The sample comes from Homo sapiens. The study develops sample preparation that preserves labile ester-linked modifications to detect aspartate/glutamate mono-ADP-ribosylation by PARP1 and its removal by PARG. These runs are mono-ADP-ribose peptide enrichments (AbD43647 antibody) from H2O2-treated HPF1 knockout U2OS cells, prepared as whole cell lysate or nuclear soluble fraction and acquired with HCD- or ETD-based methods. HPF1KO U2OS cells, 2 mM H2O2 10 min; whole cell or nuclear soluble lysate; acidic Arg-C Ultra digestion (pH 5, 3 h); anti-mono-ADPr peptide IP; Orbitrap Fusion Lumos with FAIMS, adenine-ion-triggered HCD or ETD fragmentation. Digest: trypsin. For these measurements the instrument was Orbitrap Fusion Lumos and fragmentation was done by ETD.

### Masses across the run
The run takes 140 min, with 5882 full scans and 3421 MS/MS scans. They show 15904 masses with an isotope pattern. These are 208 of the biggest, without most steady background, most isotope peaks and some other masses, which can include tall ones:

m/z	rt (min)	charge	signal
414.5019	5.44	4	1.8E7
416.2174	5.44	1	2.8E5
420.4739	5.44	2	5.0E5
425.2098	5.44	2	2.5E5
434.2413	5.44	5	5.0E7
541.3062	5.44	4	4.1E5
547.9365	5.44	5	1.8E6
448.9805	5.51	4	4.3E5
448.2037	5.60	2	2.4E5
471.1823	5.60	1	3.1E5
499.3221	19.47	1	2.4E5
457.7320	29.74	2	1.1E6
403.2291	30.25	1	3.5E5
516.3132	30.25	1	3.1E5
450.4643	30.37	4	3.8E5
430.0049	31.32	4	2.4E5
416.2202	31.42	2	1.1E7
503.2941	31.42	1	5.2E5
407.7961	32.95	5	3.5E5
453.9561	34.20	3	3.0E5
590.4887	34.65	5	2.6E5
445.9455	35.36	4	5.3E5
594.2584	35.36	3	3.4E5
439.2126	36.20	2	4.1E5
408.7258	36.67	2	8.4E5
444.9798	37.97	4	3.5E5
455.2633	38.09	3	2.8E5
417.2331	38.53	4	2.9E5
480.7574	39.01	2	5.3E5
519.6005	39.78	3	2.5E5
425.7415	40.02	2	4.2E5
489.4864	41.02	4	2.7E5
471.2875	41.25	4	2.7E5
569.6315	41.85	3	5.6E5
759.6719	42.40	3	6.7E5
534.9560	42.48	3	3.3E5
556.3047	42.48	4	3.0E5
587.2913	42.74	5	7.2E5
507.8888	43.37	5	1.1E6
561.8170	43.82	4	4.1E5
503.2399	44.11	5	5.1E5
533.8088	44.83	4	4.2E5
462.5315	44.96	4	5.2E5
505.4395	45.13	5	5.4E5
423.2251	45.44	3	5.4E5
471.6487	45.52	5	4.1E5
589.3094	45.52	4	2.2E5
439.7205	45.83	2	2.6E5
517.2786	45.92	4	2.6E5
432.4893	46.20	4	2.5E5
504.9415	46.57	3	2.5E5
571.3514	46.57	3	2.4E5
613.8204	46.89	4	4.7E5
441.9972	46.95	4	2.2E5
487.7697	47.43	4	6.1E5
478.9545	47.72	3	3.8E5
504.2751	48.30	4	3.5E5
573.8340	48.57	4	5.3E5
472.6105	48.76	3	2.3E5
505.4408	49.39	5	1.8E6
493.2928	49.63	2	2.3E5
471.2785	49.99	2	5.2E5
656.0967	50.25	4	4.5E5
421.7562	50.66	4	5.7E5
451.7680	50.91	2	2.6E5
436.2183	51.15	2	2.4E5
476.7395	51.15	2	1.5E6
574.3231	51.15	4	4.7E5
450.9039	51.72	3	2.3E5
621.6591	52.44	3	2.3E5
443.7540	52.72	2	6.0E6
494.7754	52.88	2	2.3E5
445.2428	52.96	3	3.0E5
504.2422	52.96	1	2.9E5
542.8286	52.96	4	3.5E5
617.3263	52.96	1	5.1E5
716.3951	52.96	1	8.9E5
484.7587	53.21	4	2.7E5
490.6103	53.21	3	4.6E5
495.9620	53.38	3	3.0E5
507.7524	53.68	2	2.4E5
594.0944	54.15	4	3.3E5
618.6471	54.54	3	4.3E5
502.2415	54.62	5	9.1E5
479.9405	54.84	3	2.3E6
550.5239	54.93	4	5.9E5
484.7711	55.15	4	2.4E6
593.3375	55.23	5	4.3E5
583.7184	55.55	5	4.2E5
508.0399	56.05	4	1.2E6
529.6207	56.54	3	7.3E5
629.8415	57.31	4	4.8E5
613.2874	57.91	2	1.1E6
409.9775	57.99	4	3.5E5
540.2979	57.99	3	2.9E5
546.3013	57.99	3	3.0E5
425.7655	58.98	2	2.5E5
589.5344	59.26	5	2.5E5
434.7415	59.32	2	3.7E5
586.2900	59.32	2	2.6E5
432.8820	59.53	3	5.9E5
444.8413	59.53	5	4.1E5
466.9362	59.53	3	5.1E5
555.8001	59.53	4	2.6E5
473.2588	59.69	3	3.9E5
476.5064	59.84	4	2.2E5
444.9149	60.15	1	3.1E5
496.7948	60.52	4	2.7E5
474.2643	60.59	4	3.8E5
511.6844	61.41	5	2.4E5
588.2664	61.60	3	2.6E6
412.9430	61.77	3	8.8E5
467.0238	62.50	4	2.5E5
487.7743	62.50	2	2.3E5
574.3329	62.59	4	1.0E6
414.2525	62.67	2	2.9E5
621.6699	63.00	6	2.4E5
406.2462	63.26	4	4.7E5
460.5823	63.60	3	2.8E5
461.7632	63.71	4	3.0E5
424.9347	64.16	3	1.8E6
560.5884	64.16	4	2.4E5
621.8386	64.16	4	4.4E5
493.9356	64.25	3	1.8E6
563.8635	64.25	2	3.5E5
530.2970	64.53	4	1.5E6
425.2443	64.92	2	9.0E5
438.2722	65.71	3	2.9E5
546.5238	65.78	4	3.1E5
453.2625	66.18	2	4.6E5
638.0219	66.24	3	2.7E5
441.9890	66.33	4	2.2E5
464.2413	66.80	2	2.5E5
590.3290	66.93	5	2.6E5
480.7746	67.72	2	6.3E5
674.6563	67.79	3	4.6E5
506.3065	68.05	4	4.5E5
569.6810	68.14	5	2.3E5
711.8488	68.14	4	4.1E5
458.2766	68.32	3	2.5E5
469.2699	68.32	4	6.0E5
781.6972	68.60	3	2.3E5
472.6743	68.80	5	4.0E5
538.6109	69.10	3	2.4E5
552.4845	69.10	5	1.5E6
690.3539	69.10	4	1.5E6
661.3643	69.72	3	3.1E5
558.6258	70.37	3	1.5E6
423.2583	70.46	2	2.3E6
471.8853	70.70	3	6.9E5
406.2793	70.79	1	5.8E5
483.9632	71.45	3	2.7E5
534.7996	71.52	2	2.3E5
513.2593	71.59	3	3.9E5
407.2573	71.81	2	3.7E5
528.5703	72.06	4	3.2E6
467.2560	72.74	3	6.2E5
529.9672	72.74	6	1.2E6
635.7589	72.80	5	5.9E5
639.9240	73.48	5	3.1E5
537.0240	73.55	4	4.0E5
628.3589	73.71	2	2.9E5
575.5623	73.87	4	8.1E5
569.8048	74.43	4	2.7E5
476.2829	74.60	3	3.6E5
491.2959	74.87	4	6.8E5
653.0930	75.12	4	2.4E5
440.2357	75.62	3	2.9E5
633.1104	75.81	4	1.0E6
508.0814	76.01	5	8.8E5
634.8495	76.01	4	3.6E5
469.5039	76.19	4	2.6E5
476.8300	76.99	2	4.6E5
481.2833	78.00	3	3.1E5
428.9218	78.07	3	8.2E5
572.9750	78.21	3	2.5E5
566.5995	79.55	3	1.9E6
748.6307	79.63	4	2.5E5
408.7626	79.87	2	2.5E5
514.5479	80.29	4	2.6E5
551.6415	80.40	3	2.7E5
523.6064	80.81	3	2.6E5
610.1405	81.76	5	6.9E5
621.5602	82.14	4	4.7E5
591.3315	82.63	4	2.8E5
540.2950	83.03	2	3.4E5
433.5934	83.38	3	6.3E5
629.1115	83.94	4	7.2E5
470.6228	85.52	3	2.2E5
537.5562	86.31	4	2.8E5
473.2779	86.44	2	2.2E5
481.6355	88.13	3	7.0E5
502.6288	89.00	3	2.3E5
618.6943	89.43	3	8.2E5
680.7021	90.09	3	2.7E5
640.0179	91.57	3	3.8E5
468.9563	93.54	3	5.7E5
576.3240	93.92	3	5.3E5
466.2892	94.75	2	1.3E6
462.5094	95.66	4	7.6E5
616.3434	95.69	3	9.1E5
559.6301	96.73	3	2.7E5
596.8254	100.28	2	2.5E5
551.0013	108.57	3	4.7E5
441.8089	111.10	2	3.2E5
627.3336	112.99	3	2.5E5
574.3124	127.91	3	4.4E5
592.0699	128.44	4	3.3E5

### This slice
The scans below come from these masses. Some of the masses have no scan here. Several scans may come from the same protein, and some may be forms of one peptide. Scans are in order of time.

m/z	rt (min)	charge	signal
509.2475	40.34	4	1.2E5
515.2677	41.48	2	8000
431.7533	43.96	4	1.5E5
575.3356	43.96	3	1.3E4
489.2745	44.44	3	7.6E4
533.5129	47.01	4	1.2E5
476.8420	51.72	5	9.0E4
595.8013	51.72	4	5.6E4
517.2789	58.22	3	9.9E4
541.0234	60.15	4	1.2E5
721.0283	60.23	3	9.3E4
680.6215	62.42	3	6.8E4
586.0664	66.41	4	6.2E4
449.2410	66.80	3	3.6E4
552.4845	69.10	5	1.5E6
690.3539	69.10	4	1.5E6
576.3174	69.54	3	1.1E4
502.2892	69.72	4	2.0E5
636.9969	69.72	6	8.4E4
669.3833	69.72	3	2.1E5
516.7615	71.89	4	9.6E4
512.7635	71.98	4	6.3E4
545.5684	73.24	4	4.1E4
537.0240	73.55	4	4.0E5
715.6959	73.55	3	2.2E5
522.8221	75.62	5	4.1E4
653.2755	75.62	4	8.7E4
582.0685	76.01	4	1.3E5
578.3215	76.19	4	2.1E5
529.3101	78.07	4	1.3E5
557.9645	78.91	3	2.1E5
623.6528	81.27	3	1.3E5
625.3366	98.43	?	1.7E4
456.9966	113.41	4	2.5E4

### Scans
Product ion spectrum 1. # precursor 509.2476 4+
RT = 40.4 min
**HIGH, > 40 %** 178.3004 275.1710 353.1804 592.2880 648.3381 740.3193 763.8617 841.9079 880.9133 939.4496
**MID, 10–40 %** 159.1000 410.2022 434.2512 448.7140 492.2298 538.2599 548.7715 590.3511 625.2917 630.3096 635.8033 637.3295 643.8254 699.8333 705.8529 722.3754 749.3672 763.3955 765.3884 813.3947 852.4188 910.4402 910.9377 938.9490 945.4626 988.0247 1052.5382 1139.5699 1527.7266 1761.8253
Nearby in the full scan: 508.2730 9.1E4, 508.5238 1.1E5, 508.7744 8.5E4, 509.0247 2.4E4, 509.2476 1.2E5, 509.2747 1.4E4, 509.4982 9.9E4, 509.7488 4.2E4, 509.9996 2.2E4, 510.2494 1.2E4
Labelled peaks: 159.1000: z1+ | 353.1804: z3+ | 410.2022: z4+ | 538.2599: z5+ | 625.2917: z6+ | 740.3193: z7+ | 448.7140: z8++ | 492.2298: z9++ | 548.7715: z10++ | 592.2880: z11++ | 635.8033: z12++ | 699.8333: z13++ | 763.8617: z14++ | 880.9133: z16++ | 630.3096: z17+++ | 275.1710: c2+ | 637.3295: c5+ | 765.3884: c6+ | 852.4188: c7+ | 939.4496: c8+ | 1052.5382: c9+ | 1139.5699: c10+ | 648.3381: c11++ | 705.8529: c12++ | 749.3672: c13++ | 813.3947: c14++ | 841.9079: c15++ | 910.4402: c16++ | 938.9490: c17++ | 1527.7266: z14+H+ | 1761.8253: z16+H+ | 910.9377: c16++ isotope
Proposed peptide: [+42.0106]-SKSFQQSSLSRDSQGHGR, 99%

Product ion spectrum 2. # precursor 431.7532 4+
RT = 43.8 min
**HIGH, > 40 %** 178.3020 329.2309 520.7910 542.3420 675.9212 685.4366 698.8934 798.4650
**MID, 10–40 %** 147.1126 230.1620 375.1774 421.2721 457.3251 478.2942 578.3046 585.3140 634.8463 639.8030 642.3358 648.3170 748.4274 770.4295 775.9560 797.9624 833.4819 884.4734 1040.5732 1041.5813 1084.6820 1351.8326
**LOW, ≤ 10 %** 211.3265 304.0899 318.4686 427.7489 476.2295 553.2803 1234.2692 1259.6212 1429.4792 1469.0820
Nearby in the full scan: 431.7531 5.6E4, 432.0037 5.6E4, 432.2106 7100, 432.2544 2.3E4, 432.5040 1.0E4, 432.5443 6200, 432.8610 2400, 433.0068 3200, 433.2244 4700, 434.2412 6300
Labelled peaks: 147.1126: y1+ | 230.1620: z2+ | 329.2309: z3+ | 457.3251: z4+ | 685.4366: z6+ | 421.2721: z7++ | 478.2942: z8++ | 542.3420: z9++ | 675.9212: z12++ | 375.1774: c3+ | 585.3140: c5+ | 642.3358: c6+ | 770.4295: c7+ | 884.4734: c8+ | 1040.5732: c9+ | 520.7910: c9++ | 578.3046: c10++ | 634.8463: c11++ | 698.8934: c12++ | 748.4274: c13++ | 797.9624: c14++ | 1084.6820: z9+H+ | 1351.8326: z12+H+ | 798.4650: c14++ isotope
Proposed peptide: HGYIPGKNRDLKVVK, 99%

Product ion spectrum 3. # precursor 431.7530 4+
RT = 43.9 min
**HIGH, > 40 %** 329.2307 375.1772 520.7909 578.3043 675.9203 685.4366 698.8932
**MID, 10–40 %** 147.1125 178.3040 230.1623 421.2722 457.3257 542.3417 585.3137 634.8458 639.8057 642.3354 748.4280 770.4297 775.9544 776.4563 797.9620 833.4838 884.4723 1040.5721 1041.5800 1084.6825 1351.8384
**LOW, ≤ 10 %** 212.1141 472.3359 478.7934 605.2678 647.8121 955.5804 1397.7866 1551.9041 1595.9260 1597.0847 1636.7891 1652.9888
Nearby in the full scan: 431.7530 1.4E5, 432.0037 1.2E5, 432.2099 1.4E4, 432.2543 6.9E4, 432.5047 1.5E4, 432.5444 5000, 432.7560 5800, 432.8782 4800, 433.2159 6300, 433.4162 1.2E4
Same precursor as scan 2 and at about the same time. Shared peaks include scan 2's c14++, z2+, z3+, z4+, z6+, z7++, z9++ and z12++.
Labelled peaks: 147.1125: y1+ | 230.1623: z2+ | 329.2307: z3+ | 457.3257: z4+ | 685.4366: z6+ | 421.2722: z7++ | 955.5804: z8+ | 542.3417: z9++ | 675.9203: z12++ | 212.1141: c2+ | 375.1772: c3+ | 585.3137: c5+ | 642.3354: c6+ | 770.4297: c7+ | 884.4723: c8+ | 1040.5721: c9+ | 520.7909: c9++ | 578.3043: c10++ | 634.8458: c11++ | 698.8932: c12++ | 748.4280: c13++ | 797.9620: c14++ | 1084.6825: z9+H+ | 1351.8384: z12+H+
Proposed peptide: HGYIPGKNRDLKVVK, 99%

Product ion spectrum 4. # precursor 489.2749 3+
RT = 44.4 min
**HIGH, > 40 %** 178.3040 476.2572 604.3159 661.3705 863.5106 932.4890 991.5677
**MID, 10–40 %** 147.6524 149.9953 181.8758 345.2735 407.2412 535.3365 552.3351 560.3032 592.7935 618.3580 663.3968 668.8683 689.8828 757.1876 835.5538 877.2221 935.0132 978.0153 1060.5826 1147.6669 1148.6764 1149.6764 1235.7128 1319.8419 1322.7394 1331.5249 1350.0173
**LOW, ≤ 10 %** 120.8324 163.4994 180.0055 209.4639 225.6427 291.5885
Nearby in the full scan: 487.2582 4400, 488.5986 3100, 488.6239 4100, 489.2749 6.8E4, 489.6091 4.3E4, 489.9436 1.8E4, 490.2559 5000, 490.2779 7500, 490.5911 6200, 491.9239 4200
Labelled peaks: 407.2412: z3+ | 535.3365: z4+ | 663.3968: z5+ | 863.5106: z7+ | 991.5677: z8+ | 1147.6669: z9+ | 661.3705: z11++ | 689.8828: z12++ | 476.2572: c5+ | 604.3159: c6+ | 932.4890: c9+ | 1060.5826: c10+ | 668.8683: c12++ | 1148.6764: z9+H+ | 1235.7128: z10+H+ | 1322.7394: z11+H+ | 1149.6764: z9+H+ isotope
Proposed peptide: AGSSRQSIQKYIK, 99%

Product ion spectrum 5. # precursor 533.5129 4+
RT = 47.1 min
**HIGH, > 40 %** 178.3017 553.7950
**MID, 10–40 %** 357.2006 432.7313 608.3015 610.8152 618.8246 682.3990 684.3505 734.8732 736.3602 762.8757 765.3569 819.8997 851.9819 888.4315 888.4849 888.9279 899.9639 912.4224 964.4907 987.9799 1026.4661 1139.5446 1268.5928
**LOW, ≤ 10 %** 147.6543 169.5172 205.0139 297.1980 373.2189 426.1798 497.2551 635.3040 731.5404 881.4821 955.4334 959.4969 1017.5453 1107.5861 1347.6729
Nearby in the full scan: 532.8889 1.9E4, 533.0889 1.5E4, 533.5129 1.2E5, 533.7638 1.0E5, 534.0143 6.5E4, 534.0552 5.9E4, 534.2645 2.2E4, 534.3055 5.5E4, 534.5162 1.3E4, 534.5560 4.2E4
Labelled peaks: 373.2189: y3+ | 357.2006: z3+ | 608.3015: z5+ | 736.3602: z6+ | 432.7313: z7++ | 497.2551: z8++ | 553.7950: z9++ | 610.8152: z10++ | 684.3505: z11++ | 734.8732: z12++ | 765.3569: c6+ | 912.4224: c7+ | 1026.4661: c8+ | 1139.5446: c9+ | 1268.5928: c10+ | 762.8757: c12++ | 819.8997: c13++ | 888.4315: c14++ | 1107.5861: z9+H+ | 888.9279: c14++ isotope
Proposed peptide: [+42.0106]-M[+15.9949]QSNKTFNLEKQNHTPR, 98%

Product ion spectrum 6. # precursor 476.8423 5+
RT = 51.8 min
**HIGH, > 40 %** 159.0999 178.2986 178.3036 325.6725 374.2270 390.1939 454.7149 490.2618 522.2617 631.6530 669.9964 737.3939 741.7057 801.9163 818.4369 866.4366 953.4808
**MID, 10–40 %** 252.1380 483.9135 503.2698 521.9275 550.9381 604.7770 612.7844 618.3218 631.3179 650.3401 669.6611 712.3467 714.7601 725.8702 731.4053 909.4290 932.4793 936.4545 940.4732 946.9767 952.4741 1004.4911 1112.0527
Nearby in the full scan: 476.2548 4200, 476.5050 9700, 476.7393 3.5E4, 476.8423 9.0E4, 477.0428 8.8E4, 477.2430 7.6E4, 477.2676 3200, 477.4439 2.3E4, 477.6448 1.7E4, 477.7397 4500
Labelled peaks: 159.0999: z1+ | 374.2270: z3+ | 503.2698: z4+ | 252.1380: z4++ | 650.3401: z5+ | 325.6725: z5++ | 390.1939: z6++ | 454.7149: z7++ | 604.7770: z9++ | 483.9135: z11+++ | 521.9275: z12+++ | 550.9381: z13+++ | 631.3179: z15+++ | 669.6611: z16+++ | 712.3467: z17+++ | 490.2618: c4+ | 618.3218: c5+ | 731.4053: c6+ | 818.4369: c7+ | 932.4793: c8+ | 737.3939: c12++ | 801.9163: c13++ | 866.4366: c14++ | 1004.4911: c16++ | 669.9964: c16+++ | 1112.0527: c18++ | 741.7057: c18+++ | 909.4290: z7+H+ | 522.2617: z12+++ isotope | 631.6530: z15+++ isotope
Proposed peptide: KTQDQISNIKYHEEFEKSR, 99%

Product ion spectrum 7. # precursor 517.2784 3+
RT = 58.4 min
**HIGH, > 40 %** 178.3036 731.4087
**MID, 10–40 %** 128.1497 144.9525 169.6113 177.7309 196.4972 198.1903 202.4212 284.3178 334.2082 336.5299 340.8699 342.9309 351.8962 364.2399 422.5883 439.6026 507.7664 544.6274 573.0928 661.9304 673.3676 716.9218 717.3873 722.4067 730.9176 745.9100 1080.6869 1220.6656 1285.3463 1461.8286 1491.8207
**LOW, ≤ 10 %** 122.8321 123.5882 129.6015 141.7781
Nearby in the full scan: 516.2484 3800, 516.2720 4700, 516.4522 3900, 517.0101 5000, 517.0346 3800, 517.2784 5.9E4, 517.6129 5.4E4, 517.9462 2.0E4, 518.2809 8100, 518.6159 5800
Labelled peaks: 673.3676: z12++ | 334.2082: c3+ | 1220.6656: c11+ | 731.4087: c13++
Proposed peptide: TSKKIVITDC[+57.0215]GQLS, 90%

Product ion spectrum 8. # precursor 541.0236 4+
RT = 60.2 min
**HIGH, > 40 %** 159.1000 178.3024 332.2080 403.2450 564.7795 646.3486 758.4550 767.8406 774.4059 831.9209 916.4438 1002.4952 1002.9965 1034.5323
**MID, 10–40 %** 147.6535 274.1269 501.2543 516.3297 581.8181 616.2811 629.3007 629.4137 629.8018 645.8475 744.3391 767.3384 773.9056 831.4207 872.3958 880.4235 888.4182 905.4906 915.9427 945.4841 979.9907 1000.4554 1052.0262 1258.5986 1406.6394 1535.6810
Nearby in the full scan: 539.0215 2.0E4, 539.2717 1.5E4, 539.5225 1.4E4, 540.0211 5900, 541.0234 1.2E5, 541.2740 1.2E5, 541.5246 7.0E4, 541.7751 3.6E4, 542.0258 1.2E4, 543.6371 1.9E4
Labelled peaks: 888.4182: y7+ | 159.1000: z1+ | 274.1269: z2+ | 501.2543: z4+ | 616.2811: z5+ | 744.3391: z6+ | 872.3958: z7+ | 1000.4554: z8+ | 564.7795: z9++ | 629.3007: z10++ | 767.3384: z12++ | 880.4235: z14++ | 915.9427: z15++ | 979.9907: z16++ | 332.2080: c2+ | 403.2450: c3+ | 516.3297: c4+ | 629.4137: c5+ | 758.4550: c6+ | 905.4906: c7+ | 1034.5323: c8+ | 581.8181: c9++ | 645.8475: c10++ | 773.9056: c12++ | 831.4207: c13++ | 1002.4952: c16++ | 1258.5986: z10+H+ | 629.8018: z10++ isotope | 774.4059: c12++ isotope | 831.9209: c13++ isotope | 1002.9965: c16++ isotope
Proposed peptide: WKALIEM[+15.9949]EKQQQDQVDR, 99%

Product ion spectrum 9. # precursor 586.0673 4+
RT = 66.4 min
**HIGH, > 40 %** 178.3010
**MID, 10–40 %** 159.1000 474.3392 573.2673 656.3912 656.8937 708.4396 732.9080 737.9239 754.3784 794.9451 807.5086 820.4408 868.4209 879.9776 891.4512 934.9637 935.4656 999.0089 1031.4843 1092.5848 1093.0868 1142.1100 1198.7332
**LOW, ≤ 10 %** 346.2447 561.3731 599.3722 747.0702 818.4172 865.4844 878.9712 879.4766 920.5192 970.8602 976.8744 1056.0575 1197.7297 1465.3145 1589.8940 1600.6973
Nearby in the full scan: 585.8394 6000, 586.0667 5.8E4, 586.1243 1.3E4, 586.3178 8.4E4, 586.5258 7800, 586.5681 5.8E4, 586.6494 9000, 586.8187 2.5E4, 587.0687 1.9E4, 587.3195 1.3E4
Labelled peaks: 159.1000: z1+ | 754.3784: z6+ | 868.4209: z7+ | 1031.4843: z8+ | 573.2673: z9++ | 891.4512: z14++ | 934.9637: z15++ | 999.0089: z16++ | 346.2447: c3+ | 474.3392: c4+ | 561.3731: c5+ | 708.4396: c6+ | 807.5086: c7+ | 1197.7297: c10+ | 599.3722: c10++ | 656.3912: c11++ | 737.9239: c12++ | 794.9451: c13++ | 1092.5848: c18++ | 656.8937: c11++ isotope | 935.4656: z15++ isotope | 1093.0868: c18++ isotope | 1198.7332: c10+ isotope
Proposed peptide: SKIKSFVKVYNYNHLM[+15.9949]PTR, 98%

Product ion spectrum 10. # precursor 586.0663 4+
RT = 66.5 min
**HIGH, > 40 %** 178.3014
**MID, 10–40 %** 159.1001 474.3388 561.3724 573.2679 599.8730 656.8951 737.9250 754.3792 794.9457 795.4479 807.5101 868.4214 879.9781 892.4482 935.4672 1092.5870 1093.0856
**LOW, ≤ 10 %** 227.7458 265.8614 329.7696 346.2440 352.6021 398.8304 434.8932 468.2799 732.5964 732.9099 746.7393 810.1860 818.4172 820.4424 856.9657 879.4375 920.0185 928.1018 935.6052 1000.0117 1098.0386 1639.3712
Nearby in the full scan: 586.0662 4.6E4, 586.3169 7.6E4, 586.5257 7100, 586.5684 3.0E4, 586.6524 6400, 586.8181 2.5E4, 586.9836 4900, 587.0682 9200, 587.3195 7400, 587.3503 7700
Same precursor as scan 9 and at about the same time. Recurring here: scan 9's c7+, c12++, c13++, c18++, z1+, z6+, z7+ and z9++.
Labelled peaks: 159.1001: z1+ | 754.3792: z6+ | 868.4214: z7+ | 573.2679: z9++ | 746.7393: z18+++ | 346.2440: c3+ | 474.3388: c4+ | 561.3724: c5+ | 807.5101: c7+ | 935.6052: c8+ | 737.9250: c12++ | 794.9457: c13++ | 920.0185: c15++ | 1092.5870: c18++ | 795.4479: c13++ isotope | 1093.0856: c18++ isotope
Proposed peptide: SKIKSFVKVYNYNHLM[+15.9949]PTR, 99%

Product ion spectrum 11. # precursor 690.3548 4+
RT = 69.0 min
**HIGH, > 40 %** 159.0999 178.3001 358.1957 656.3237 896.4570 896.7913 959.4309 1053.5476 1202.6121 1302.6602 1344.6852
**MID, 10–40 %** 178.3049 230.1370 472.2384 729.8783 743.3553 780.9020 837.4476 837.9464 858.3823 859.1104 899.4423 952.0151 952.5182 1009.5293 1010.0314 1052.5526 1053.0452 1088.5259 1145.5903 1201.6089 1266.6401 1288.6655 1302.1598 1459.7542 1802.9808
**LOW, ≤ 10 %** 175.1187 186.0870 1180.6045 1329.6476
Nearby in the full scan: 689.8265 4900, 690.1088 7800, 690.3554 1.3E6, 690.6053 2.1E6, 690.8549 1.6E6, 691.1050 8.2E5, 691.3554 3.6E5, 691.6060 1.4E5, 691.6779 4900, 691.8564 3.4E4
Labelled peaks: 175.1187: y1+ | 159.0999: z1+ | 230.1370: z2+ | 358.1957: z3+ | 472.2384: z4+ | 656.3237: z6+ | 743.3553: z7+ | 858.3823: z8+ | 959.4309: z9+ | 1329.6476: z12+ | 1302.6602: c11+ | 1052.5526: c18++ | 1201.6089: c21++ | 1088.5259: z10+H+
Proposed peptide: GQPIYIQFSNHKELKTDSSPNQAR, 90%

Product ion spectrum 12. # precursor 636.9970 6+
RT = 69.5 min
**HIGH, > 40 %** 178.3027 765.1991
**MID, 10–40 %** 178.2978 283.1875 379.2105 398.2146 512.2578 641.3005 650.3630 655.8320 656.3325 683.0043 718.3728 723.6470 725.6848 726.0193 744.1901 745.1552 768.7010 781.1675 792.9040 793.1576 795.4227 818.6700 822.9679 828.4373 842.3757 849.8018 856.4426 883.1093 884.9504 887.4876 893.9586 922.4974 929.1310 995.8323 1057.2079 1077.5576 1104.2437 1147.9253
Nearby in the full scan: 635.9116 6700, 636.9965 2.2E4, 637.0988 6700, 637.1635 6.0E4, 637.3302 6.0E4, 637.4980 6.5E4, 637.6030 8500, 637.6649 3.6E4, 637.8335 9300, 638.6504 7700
Labelled peaks: no ion series assigned
Proposed peptide: unidentified

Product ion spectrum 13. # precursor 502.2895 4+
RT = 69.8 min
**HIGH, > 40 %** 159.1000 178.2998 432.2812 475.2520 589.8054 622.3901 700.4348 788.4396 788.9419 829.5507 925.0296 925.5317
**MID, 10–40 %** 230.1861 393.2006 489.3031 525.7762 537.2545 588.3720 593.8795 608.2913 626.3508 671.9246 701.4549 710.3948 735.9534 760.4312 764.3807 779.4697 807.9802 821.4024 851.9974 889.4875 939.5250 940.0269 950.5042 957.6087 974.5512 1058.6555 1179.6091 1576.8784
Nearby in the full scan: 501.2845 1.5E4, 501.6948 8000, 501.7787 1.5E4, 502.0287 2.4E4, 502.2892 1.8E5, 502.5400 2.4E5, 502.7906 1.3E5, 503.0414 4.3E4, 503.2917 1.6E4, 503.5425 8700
Labelled peaks: 159.1000: z1+ | 393.2006: z3+ | 537.2545: z5+ | 608.2913: z6+ | 764.3807: z8+ | 821.4024: z9+ | 475.2520: z10++ | 525.7762: z11++ | 589.8054: z12++ | 710.3948: z14++ | 788.4396: z16++ | 889.4875: z18++ | 626.3508: z19+++ | 230.1861: c2+ | 432.2812: c4+ | 489.3031: c5+ | 588.3720: c6+ | 701.4549: c7+ | 829.5507: c8+ | 957.6087: c9+ | 1058.6555: c10+ | 593.8795: c11++ | 622.3901: c12++ | 671.9246: c13++ | 700.4348: c14++ | 735.9534: c15++ | 779.4697: c16++ | 807.9802: c17++ | 925.0296: c19++ | 950.5042: z10+H+ | 1179.6091: z12+H+ | 1576.8784: z16+H+ | 788.9419: z16++ isotope | 925.5317: c19++ isotope
Proposed peptide: LVTTGVLKQTKGVGASGSFR, 99%

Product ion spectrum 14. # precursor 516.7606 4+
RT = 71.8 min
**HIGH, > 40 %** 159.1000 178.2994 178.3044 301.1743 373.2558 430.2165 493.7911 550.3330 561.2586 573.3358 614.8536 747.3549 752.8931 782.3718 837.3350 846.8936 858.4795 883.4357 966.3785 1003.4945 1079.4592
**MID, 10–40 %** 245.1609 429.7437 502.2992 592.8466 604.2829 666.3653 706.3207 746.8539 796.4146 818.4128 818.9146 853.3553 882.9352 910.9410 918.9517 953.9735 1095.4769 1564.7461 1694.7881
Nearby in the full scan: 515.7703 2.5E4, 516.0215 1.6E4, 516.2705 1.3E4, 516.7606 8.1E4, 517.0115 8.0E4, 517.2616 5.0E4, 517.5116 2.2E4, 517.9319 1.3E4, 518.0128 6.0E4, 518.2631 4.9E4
Labelled peaks: 706.3207: y6+ | 853.3553: y7+ | 1095.4769: y9+ | 159.1000: z1+ | 301.1743: z3+ | 430.2165: z4+ | 561.2586: z5+ | 837.3350: z7+ | 966.3785: z8+ | 1079.4592: z9+ | 604.2829: z10++ | 746.8539: z12++ | 782.3718: z13++ | 846.8936: z14++ | 910.9410: z15++ | 245.1609: c2+ | 373.2558: c3+ | 502.2992: c4+ | 573.3358: c5+ | 858.4795: c7+ | 429.7437: c7++ | 493.7911: c8++ | 550.3330: c9++ | 614.8536: c10++ | 752.8931: c12++ | 818.4128: c13++ | 882.9352: c14++ | 953.9735: c16++ | 1564.7461: z13+H+ | 747.3549: z12++ isotope | 818.9146: c13++ isotope | 883.4357: c14++ isotope
Proposed peptide: NIKEAREKLEM[+15.9949]EMEAAR, 99%

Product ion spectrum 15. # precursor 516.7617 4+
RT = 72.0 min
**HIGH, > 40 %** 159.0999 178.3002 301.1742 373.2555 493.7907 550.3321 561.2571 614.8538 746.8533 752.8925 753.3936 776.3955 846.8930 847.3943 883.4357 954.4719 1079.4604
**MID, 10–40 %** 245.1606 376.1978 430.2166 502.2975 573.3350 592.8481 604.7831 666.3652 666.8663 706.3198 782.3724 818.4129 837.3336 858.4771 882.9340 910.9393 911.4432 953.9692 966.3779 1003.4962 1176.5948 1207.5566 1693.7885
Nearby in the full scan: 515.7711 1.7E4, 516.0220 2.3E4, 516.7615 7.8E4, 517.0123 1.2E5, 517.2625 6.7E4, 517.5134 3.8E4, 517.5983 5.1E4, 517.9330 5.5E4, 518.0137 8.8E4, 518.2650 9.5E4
The same precursor as scan 14 and at about the same time. The peaks in common include scan 14's z5+, z7+, z8+, z9+, z12++, z13++, z14++ and z15++.
Labelled peaks: 706.3198: y6+ | 159.0999: z1+ | 301.1742: z3+ | 430.2166: z4+ | 561.2571: z5+ | 837.3336: z7+ | 966.3779: z8+ | 1079.4604: z9+ | 1207.5566: z10+ | 746.8533: z12++ | 782.3724: z13++ | 846.8930: z14++ | 910.9393: z15++ | 245.1606: c2+ | 373.2555: c3+ | 502.2975: c4+ | 573.3350: c5+ | 858.4771: c7+ | 493.7907: c8++ | 550.3321: c9++ | 614.8538: c10++ | 752.8925: c12++ | 818.4129: c13++ | 882.9340: c14++ | 953.9692: c16++ | 1693.7885: z14+H+ | 753.3936: c12++ isotope | 847.3943: z14++ isotope | 883.4357: c14++ isotope | 911.4432: z15++ isotope
Proposed peptide: NIKEAREKLEM[+15.9949]EMEAAR, 99%

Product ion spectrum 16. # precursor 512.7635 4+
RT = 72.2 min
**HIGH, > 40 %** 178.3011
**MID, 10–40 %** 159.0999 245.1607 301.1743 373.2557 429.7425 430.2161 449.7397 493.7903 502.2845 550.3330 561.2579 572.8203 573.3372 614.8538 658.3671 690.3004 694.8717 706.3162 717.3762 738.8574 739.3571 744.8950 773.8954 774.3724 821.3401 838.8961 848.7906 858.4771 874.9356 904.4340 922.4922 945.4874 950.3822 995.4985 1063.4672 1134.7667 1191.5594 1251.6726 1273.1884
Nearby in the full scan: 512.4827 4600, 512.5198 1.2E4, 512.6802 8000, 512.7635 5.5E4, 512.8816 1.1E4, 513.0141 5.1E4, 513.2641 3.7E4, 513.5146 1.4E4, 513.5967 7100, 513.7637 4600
Relative to scan 14, this peptide measures about 15.99 Da lighter. Recurring here: that scan's c7++, c8++, c9++, c10++, z1+, z3+, z4+ and z5+. Shifted by that mass, divided by the ion's charge: scan 14's c12++ to 744.8950, c14++ to 874.9356, z7+ to 821.3401, z8+ to 950.3822, z9+ to 1063.4672.
Labelled peaks: 706.3162: y6+ | 159.0999: z1+ | 301.1743: z3+ | 430.2161: z4+ | 561.2579: z5+ | 690.3004: z6+ | 821.3401: z7+ | 950.3822: z8+ | 1063.4672: z9+ | 1191.5594: z10+ | 738.8574: z12++ | 774.3724: z13++ | 838.8961: z14++ | 245.1607: c2+ | 373.2557: c3+ | 573.3372: c5+ | 858.4771: c7+ | 429.7425: c7++ | 493.7903: c8++ | 550.3330: c9++ | 614.8538: c10++ | 744.8950: c12++ | 874.9356: c14++ | 739.3571: z12++ isotope
Proposed peptide: NIKEAREKLEMEMEAAR, 99%

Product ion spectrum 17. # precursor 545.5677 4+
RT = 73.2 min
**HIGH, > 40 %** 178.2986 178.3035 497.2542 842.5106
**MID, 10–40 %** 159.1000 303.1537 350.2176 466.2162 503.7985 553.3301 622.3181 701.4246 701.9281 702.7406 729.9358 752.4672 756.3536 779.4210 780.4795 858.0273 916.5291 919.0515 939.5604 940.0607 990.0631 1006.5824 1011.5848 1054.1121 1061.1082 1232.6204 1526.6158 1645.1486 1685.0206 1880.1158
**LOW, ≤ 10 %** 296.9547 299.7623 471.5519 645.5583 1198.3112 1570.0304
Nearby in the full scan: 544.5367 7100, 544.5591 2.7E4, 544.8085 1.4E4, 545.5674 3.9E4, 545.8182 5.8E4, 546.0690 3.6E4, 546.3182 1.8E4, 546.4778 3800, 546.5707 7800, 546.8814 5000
Labelled peaks: 159.1000: z1+ | 303.1537: z3+ | 466.2162: z4+ | 622.3181: z5+ | 701.4246: z13++ | 729.9358: z14++ | 842.5106: z16++ | 702.7406: z19+++ | 350.2176: c3+ | 497.2542: c4+ | 779.4210: c7+ | 1006.5824: c9+ | 503.7985: c9++ | 553.3301: c10++ | 858.0273: c16++ | 939.5604: c17++ | 1011.5848: c19++ | 1685.0206: z16+H+ | 701.9281: z13++ isotope | 940.0607: c17++ isotope
Proposed peptide: GKFM[+15.9949]KPGKVVLVLAGRYSGR, 99%

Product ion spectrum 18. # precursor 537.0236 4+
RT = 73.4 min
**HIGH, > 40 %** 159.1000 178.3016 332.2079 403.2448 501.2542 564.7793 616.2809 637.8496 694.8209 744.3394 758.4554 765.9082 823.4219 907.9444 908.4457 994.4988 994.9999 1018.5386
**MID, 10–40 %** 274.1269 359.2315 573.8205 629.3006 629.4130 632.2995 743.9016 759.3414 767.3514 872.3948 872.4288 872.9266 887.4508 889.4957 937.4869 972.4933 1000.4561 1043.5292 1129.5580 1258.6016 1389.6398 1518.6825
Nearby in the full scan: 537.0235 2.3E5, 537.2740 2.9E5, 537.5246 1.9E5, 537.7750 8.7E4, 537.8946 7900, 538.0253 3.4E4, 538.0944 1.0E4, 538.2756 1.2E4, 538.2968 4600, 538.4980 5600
Against scan 8, this peptide measures about 16.00 Da lighter. Shared peaks include scan 8's z2+, z4+, z5+, z6+, z7+, z8+, z9++ and z10++. Shifted by that mass, divided by the ion's charge: that scan's c7+ to 889.4957, c8+ to 1018.5386, c9++ to 573.8205, c10++ to 637.8496, c12++ to 765.9082.
Labelled peaks: 632.2995: y5+ | 159.1000: z1+ | 274.1269: z2+ | 501.2542: z4+ | 616.2809: z5+ | 744.3394: z6+ | 872.3948: z7+ | 1000.4561: z8+ | 564.7793: z9++ | 629.3006: z10++ | 694.8209: z11++ | 759.3414: z12++ | 872.4288: z14++ | 907.9444: z15++ | 332.2079: c2+ | 403.2448: c3+ | 629.4130: c5+ | 758.4554: c6+ | 889.4957: c7+ | 1018.5386: c8+ | 573.8205: c9++ | 637.8496: c10++ | 765.9082: c12++ | 823.4219: c13++ | 887.4508: c14++ | 994.4988: c16++ | 1129.5580: z9+H+ | 1258.6016: z10+H+ | 1389.6398: z11+H+ | 1518.6825: z12+H+ | 872.9266: z14++ isotope | 908.4457: z15++ isotope | 994.9999: c16++ isotope
Proposed peptide: WKALIEMEKQQQDQVDR, 99%

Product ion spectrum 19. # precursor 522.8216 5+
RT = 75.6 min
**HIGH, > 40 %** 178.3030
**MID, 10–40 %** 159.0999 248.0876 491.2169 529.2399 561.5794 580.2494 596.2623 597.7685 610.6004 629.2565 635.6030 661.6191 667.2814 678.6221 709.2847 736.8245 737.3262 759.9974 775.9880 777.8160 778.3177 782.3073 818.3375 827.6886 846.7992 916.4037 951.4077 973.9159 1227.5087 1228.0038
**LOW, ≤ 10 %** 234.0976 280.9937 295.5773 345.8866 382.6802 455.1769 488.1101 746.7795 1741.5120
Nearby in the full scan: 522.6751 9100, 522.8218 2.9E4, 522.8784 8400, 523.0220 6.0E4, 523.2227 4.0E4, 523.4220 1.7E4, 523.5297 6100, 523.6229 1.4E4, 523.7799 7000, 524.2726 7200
Labelled peaks: 159.0999: z1+ | 580.2494: z4+ | 667.2814: z5+ | 782.3073: z6+ | 529.2399: z8++ | 597.7685: z9++ | 491.2169: z11+++ | 661.6191: z16+++ | 248.0876: c2+ | 629.2565: c5+ | 709.2847: c12++ | 777.8160: c13++ | 561.5794: c14+++ | 610.6004: c15+++ | 818.3375: c20+++ | 778.3177: c13++ isotope
Proposed peptide: DDSFFGETSHNYHKFDSEYER, 99%

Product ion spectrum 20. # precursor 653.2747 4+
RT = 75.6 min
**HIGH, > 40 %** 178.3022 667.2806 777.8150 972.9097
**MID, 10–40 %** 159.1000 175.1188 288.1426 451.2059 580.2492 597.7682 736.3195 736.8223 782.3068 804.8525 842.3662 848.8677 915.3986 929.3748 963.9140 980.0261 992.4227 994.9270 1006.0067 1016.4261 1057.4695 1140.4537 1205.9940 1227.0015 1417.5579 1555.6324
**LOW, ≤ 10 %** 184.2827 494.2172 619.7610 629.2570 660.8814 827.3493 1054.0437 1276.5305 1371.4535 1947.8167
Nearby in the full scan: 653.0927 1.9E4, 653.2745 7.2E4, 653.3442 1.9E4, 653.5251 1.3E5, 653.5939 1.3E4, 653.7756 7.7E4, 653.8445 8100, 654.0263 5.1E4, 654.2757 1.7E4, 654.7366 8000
The same neutral mass as scan 19, at another charge and at about the same time. The peaks in common include that scan's c5+, c13++, z1+, z4+, z5+, z6+ and z9++.
Labelled peaks: 175.1188: y1+ | 159.1000: z1+ | 288.1426: z2+ | 451.2059: z3+ | 580.2492: z4+ | 667.2806: z5+ | 782.3068: z6+ | 929.3748: z7+ | 1057.4695: z8+ | 597.7682: z9++ | 736.3195: z11++ | 804.8525: z12++ | 629.2570: c5+ | 1140.4537: c10+ | 1417.5579: c12+ | 777.8150: c13++ | 915.3986: c15++ | 972.9097: c16++ | 1016.4261: c17++ | 1227.0015: c20++ | 736.8223: z11++ isotope
Proposed peptide: DDSFFGETSHNYHKFDSEYER, 99%

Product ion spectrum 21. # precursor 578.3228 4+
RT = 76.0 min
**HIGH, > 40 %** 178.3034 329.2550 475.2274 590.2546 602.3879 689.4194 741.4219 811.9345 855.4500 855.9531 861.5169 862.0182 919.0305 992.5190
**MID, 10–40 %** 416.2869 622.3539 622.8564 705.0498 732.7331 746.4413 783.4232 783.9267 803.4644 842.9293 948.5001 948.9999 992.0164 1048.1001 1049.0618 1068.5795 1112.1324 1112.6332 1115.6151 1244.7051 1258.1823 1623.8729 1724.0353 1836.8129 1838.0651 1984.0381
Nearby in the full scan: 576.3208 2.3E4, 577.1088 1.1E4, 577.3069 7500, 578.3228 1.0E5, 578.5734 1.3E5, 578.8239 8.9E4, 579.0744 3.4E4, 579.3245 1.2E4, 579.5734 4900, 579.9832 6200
Labelled peaks: 475.2274: z4+ | 590.2546: z5+ | 622.3539: z11++ | 783.4232: z14++ | 811.9345: z15++ | 855.4500: z16++ | 948.5001: z18++ | 992.0164: z19++ | 329.2550: c3+ | 416.2869: c4+ | 602.3879: c6+ | 689.4194: c7+ | 746.4413: c8+ | 803.4644: c9+ | 1068.5795: c11+ | 861.5169: c17++ | 919.0305: c18++ | 741.4219: c21+++ | 1244.7051: z11+H+ | 1623.8729: z15+H+ | 1984.0381: z19+H+ | 622.8564: z11++ isotope | 783.9267: z14++ isotope | 855.9531: z16++ isotope | 862.0182: c17++ isotope | 948.9999: z18++ isotope
Proposed peptide: VVLSVSSGGQHTVLLVKDKEQS, 90%

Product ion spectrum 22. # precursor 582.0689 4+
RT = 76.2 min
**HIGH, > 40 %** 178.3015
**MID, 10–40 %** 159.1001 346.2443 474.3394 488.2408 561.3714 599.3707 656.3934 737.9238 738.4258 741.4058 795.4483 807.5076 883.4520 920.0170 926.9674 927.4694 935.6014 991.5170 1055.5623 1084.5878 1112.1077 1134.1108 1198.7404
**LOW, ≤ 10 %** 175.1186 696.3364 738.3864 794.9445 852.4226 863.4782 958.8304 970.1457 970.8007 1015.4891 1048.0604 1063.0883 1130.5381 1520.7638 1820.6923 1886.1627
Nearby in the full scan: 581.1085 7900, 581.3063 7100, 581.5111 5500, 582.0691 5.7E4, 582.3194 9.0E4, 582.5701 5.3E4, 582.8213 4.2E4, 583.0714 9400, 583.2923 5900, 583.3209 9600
Compared with scan 10, this peptide measures about 15.99 Da lighter. The peaks in common include that scan's c4+, c5+, c7+, c8+, c12++, c13++, c15++ and z1+. Moved by the same mass, divided by the ion's charge: that scan's c18++ to 1084.5878, z6+ to 738.3864, z7+ to 852.4226, z18+++ to 741.4058.
Labelled peaks: 175.1186: y1+ | 159.1001: z1+ | 488.2408: z4+ | 738.3864: z6+ | 852.4226: z7+ | 1015.4891: z8+ | 696.3364: z11++ | 883.4520: z14++ | 926.9674: z15++ | 741.4058: z18+++ | 346.2443: c3+ | 474.3394: c4+ | 561.3714: c5+ | 807.5076: c7+ | 935.6014: c8+ | 599.3707: c10++ | 656.3934: c11++ | 737.9238: c12++ | 794.9445: c13++ | 863.4782: c14++ | 920.0170: c15++ | 1084.5878: c18++ | 1130.5381: z9+H+ | 1520.7638: z12+H+ | 795.4483: c13++ isotope | 927.4694: z15++ isotope
Proposed peptide: SKIKSFVKVYNYNHLMPTR, 99%

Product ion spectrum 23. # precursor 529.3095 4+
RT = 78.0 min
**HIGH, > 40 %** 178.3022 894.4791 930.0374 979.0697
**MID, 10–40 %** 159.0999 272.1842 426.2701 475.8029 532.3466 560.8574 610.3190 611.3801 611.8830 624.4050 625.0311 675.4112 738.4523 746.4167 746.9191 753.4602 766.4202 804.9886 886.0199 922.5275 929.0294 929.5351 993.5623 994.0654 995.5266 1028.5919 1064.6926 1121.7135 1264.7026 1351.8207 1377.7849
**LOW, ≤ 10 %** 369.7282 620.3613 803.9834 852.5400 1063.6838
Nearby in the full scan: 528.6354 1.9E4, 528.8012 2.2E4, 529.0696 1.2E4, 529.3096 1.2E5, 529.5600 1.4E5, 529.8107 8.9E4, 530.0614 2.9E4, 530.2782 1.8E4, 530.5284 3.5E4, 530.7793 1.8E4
Labelled peaks: 159.0999: z1+ | 272.1842: z2+ | 624.4050: z5+ | 738.4523: z6+ | 369.7282: z6++ | 426.2701: z7++ | 475.8029: z8++ | 1063.6838: z9+ | 532.3466: z9++ | 560.8574: z10++ | 611.3801: z11++ | 675.4112: z12++ | 753.4602: z13++ | 803.9834: z14++ | 929.0294: z16++ | 610.3190: c5+ | 766.4202: c6+ | 894.4791: c7+ | 995.5266: c8+ | 1264.7026: c11+ | 1377.7849: c12+ | 746.4167: c13++ | 922.5275: c16++ | 979.0697: c17++ | 852.5400: z7+H+ | 1064.6926: z9+H+ | 1121.7135: z10+H+ | 611.8830: z11++ isotope | 746.9191: c13++ isotope
Proposed peptide: LQSYTRQTGIVLNRPVLR, 99%

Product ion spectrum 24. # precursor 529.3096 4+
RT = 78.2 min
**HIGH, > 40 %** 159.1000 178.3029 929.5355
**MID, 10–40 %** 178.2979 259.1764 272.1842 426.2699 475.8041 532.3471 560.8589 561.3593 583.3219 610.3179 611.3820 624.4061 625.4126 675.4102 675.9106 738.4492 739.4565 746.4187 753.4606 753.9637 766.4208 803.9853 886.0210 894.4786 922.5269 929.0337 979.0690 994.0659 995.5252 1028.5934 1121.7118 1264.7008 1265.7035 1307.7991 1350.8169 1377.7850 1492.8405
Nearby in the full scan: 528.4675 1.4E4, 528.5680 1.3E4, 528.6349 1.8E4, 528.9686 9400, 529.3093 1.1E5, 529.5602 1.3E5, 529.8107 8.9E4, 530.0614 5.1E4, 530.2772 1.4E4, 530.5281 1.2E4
The same precursor as scan 23 and at about the same time. Shared peaks include scan 23's z8++, z9++, z10++, z11++, z12++, z13++, z14++ and z16++.
Labelled peaks: 159.1000: z1+ | 272.1842: z2+ | 624.4061: z5+ | 738.4492: z6+ | 426.2699: z7++ | 475.8041: z8++ | 532.3471: z9++ | 560.8589: z10++ | 611.3820: z11++ | 675.4102: z12++ | 753.4606: z13++ | 803.9853: z14++ | 929.0337: z16++ | 259.1764: c2+ | 610.3179: c5+ | 766.4208: c6+ | 894.4786: c7+ | 995.5252: c8+ | 583.3219: c10++ | 1264.7008: c11+ | 1377.7850: c12+ | 746.4187: c13++ | 922.5269: c16++ | 979.0690: c17++ | 625.4126: z5+H+ | 739.4565: z6+H+ | 1121.7118: z10+H+ | 1350.8169: z12+H+ | 561.3593: z10++ isotope | 675.9106: z12++ isotope | 753.9637: z13++ isotope | 1265.7035: c11+ isotope
Proposed peptide: LQSYTRQTGIVLNRPVLR, 99%

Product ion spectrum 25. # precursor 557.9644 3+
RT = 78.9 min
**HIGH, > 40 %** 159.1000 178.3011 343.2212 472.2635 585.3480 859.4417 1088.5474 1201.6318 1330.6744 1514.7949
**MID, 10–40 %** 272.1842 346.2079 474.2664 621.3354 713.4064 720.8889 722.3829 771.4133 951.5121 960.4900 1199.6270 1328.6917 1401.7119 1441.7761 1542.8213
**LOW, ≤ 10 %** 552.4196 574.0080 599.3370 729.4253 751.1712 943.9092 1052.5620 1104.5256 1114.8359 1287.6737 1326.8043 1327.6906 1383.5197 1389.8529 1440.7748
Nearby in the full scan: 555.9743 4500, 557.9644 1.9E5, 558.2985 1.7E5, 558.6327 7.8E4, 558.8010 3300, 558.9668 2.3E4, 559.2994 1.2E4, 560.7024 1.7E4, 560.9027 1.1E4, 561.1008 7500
Labelled peaks: 729.4253: y6+ | 159.1000: z1+ | 272.1842: z2+ | 343.2212: z3+ | 472.2635: z4+ | 585.3480: z5+ | 713.4064: z6+ | 951.5121: z8+ | 1052.5620: z9+ | 1199.6270: z10+ | 1327.6906: z11+ | 1440.7748: z12+ | 720.8889: z12++ | 771.4133: z13++ | 346.2079: c3+ | 474.2664: c4+ | 621.3354: c5+ | 722.3829: c6+ | 859.4417: c7+ | 960.4900: c8+ | 1088.5474: c9+ | 1201.6318: c10+ | 1330.6744: c11+ | 1401.7119: c12+ | 1514.7949: c13+ | 1328.6917: z11+H+ | 1441.7761: z12+H+ | 1542.8213: z13+H+
Proposed peptide: NTIQFTHTQIEAIR, 99%

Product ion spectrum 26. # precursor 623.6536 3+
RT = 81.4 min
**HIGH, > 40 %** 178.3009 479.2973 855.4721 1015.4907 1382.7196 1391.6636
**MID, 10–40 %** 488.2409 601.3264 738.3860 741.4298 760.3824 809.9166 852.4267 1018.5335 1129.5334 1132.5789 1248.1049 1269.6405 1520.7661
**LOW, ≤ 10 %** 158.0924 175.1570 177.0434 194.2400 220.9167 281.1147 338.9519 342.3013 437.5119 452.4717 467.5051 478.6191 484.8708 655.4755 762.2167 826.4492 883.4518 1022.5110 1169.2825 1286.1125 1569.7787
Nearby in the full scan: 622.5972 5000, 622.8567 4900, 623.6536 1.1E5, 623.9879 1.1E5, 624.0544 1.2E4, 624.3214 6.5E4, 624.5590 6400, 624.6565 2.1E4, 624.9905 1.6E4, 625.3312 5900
Compared with scan 22, this peptide measures about 456.31 Da lighter. Shared peaks include scan 22's z4+, z6+, z7+, z8+ and z14++. Shifted by that mass: that scan's c8+ to 479.2973 (c4+ here).
Labelled peaks: 488.2409: z4+ | 601.3264: z5+ | 738.3860: z6+ | 852.4267: z7+ | 1015.4907: z8+ | 1129.5334: z9+ | 1391.6636: z11+ | 760.3824: z12++ | 809.9166: z13++ | 883.4518: z14++ | 479.2973: c4+ | 741.4298: c6+ | 855.4721: c7+ | 1018.5335: c8+ | 1132.5789: c9+ | 1269.6405: c10+ | 1382.7196: c11+ | 1520.7661: z12+H+
Proposed peptide: SFVKVYNYNHLMPTR, 99%

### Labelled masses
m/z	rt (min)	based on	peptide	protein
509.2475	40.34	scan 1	[+42.0106]-SKSFQQSSLSRDSQGHGR	MATR3
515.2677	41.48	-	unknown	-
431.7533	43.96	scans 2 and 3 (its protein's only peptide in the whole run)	HGYIPGKNRDLKVVK	CORO1C (rests on one peptide)
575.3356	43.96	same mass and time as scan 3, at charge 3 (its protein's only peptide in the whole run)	HGYIPGKNRDLKVVK	CORO1C (rests on one peptide)
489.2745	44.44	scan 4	AGSSRQSIQKYIK	H1-0
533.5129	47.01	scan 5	[+42.0106]-M[+15.9949]QSNKTFNLEKQNHTPR	NONO
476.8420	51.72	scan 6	KTQDQISNIKYHEEFEKSR	LASP1
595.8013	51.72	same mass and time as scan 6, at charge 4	KTQDQISNIKYHEEFEKSR	LASP1
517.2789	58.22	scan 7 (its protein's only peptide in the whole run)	TSKKIVITDC[+57.0215]GQLS	PPIF (rests on one peptide)
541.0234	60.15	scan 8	WKALIEM[+15.9949]EKQQQDQVDR	NONO
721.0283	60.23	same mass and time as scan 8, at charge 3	WKALIEM[+15.9949]EKQQQDQVDR	NONO
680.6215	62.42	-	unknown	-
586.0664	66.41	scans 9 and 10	SKIKSFVKVYNYNHLM[+15.9949]PTR	RPL27
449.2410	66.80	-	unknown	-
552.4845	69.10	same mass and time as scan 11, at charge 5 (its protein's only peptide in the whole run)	GQPIYIQFSNHKELKTDSSPNQAR	PTBP1 (rests on one peptide)
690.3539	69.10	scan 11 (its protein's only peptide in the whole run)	GQPIYIQFSNHKELKTDSSPNQAR	PTBP1 (rests on one peptide)
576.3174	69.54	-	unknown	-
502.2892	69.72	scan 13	LVTTGVLKQTKGVGASGSFR	H1-0
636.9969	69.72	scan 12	unknown	-
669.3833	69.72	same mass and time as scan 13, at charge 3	LVTTGVLKQTKGVGASGSFR	H1-0
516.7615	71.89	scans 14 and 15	NIKEAREKLEM[+15.9949]EMEAAR	NONO
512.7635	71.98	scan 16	NIKEAREKLEMEMEAAR	NONO
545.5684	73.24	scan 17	GKFM[+15.9949]KPGKVVLVLAGRYSGR	RPL27
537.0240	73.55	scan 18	WKALIEMEKQQQDQVDR	NONO
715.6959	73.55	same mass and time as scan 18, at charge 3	WKALIEMEKQQQDQVDR	NONO
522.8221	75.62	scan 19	DDSFFGETSHNYHKFDSEYER	MATR3
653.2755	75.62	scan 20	DDSFFGETSHNYHKFDSEYER	MATR3
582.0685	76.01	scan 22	SKIKSFVKVYNYNHLMPTR	RPL27
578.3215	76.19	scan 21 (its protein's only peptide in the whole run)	VVLSVSSGGQHTVLLVKDKEQS	RCC1 (rests on one peptide)
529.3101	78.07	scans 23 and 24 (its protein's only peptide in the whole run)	LQSYTRQTGIVLNRPVLR	SF3B2 (rests on one peptide)
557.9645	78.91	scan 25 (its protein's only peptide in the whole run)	NTIQFTHTQIEAIR	AQR (rests on one peptide)
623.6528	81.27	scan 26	SFVKVYNYNHLMPTR	RPL27
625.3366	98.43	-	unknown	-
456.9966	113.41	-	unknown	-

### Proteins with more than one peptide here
- Scans 1, 19 and 20: 2 peptides of Matrin-3 (MATR3, P43243). These scans cover residues 2-19 and 232-252 of its 847 residues.
- Scans 4 and 13: 2 peptides of Histone H1.0 (H1-0, P07305). These scans cover residues 43-55 and 75-94 of its 194 residues.
- Scans 5, 8, 14, 15, 16 and 18: 3 peptides of Non-POU domain-containing octamer-binding protein (NONO, Q15233). These scans cover residues 1-17 and 271-304 of its 471 residues.
- Scans 9, 10, 17, 22 and 26: 3 peptides of Large ribosomal subunit protein eL27 (RPL27, P61353). These scans cover residues 2-21 and 66-84 of its 136 residues.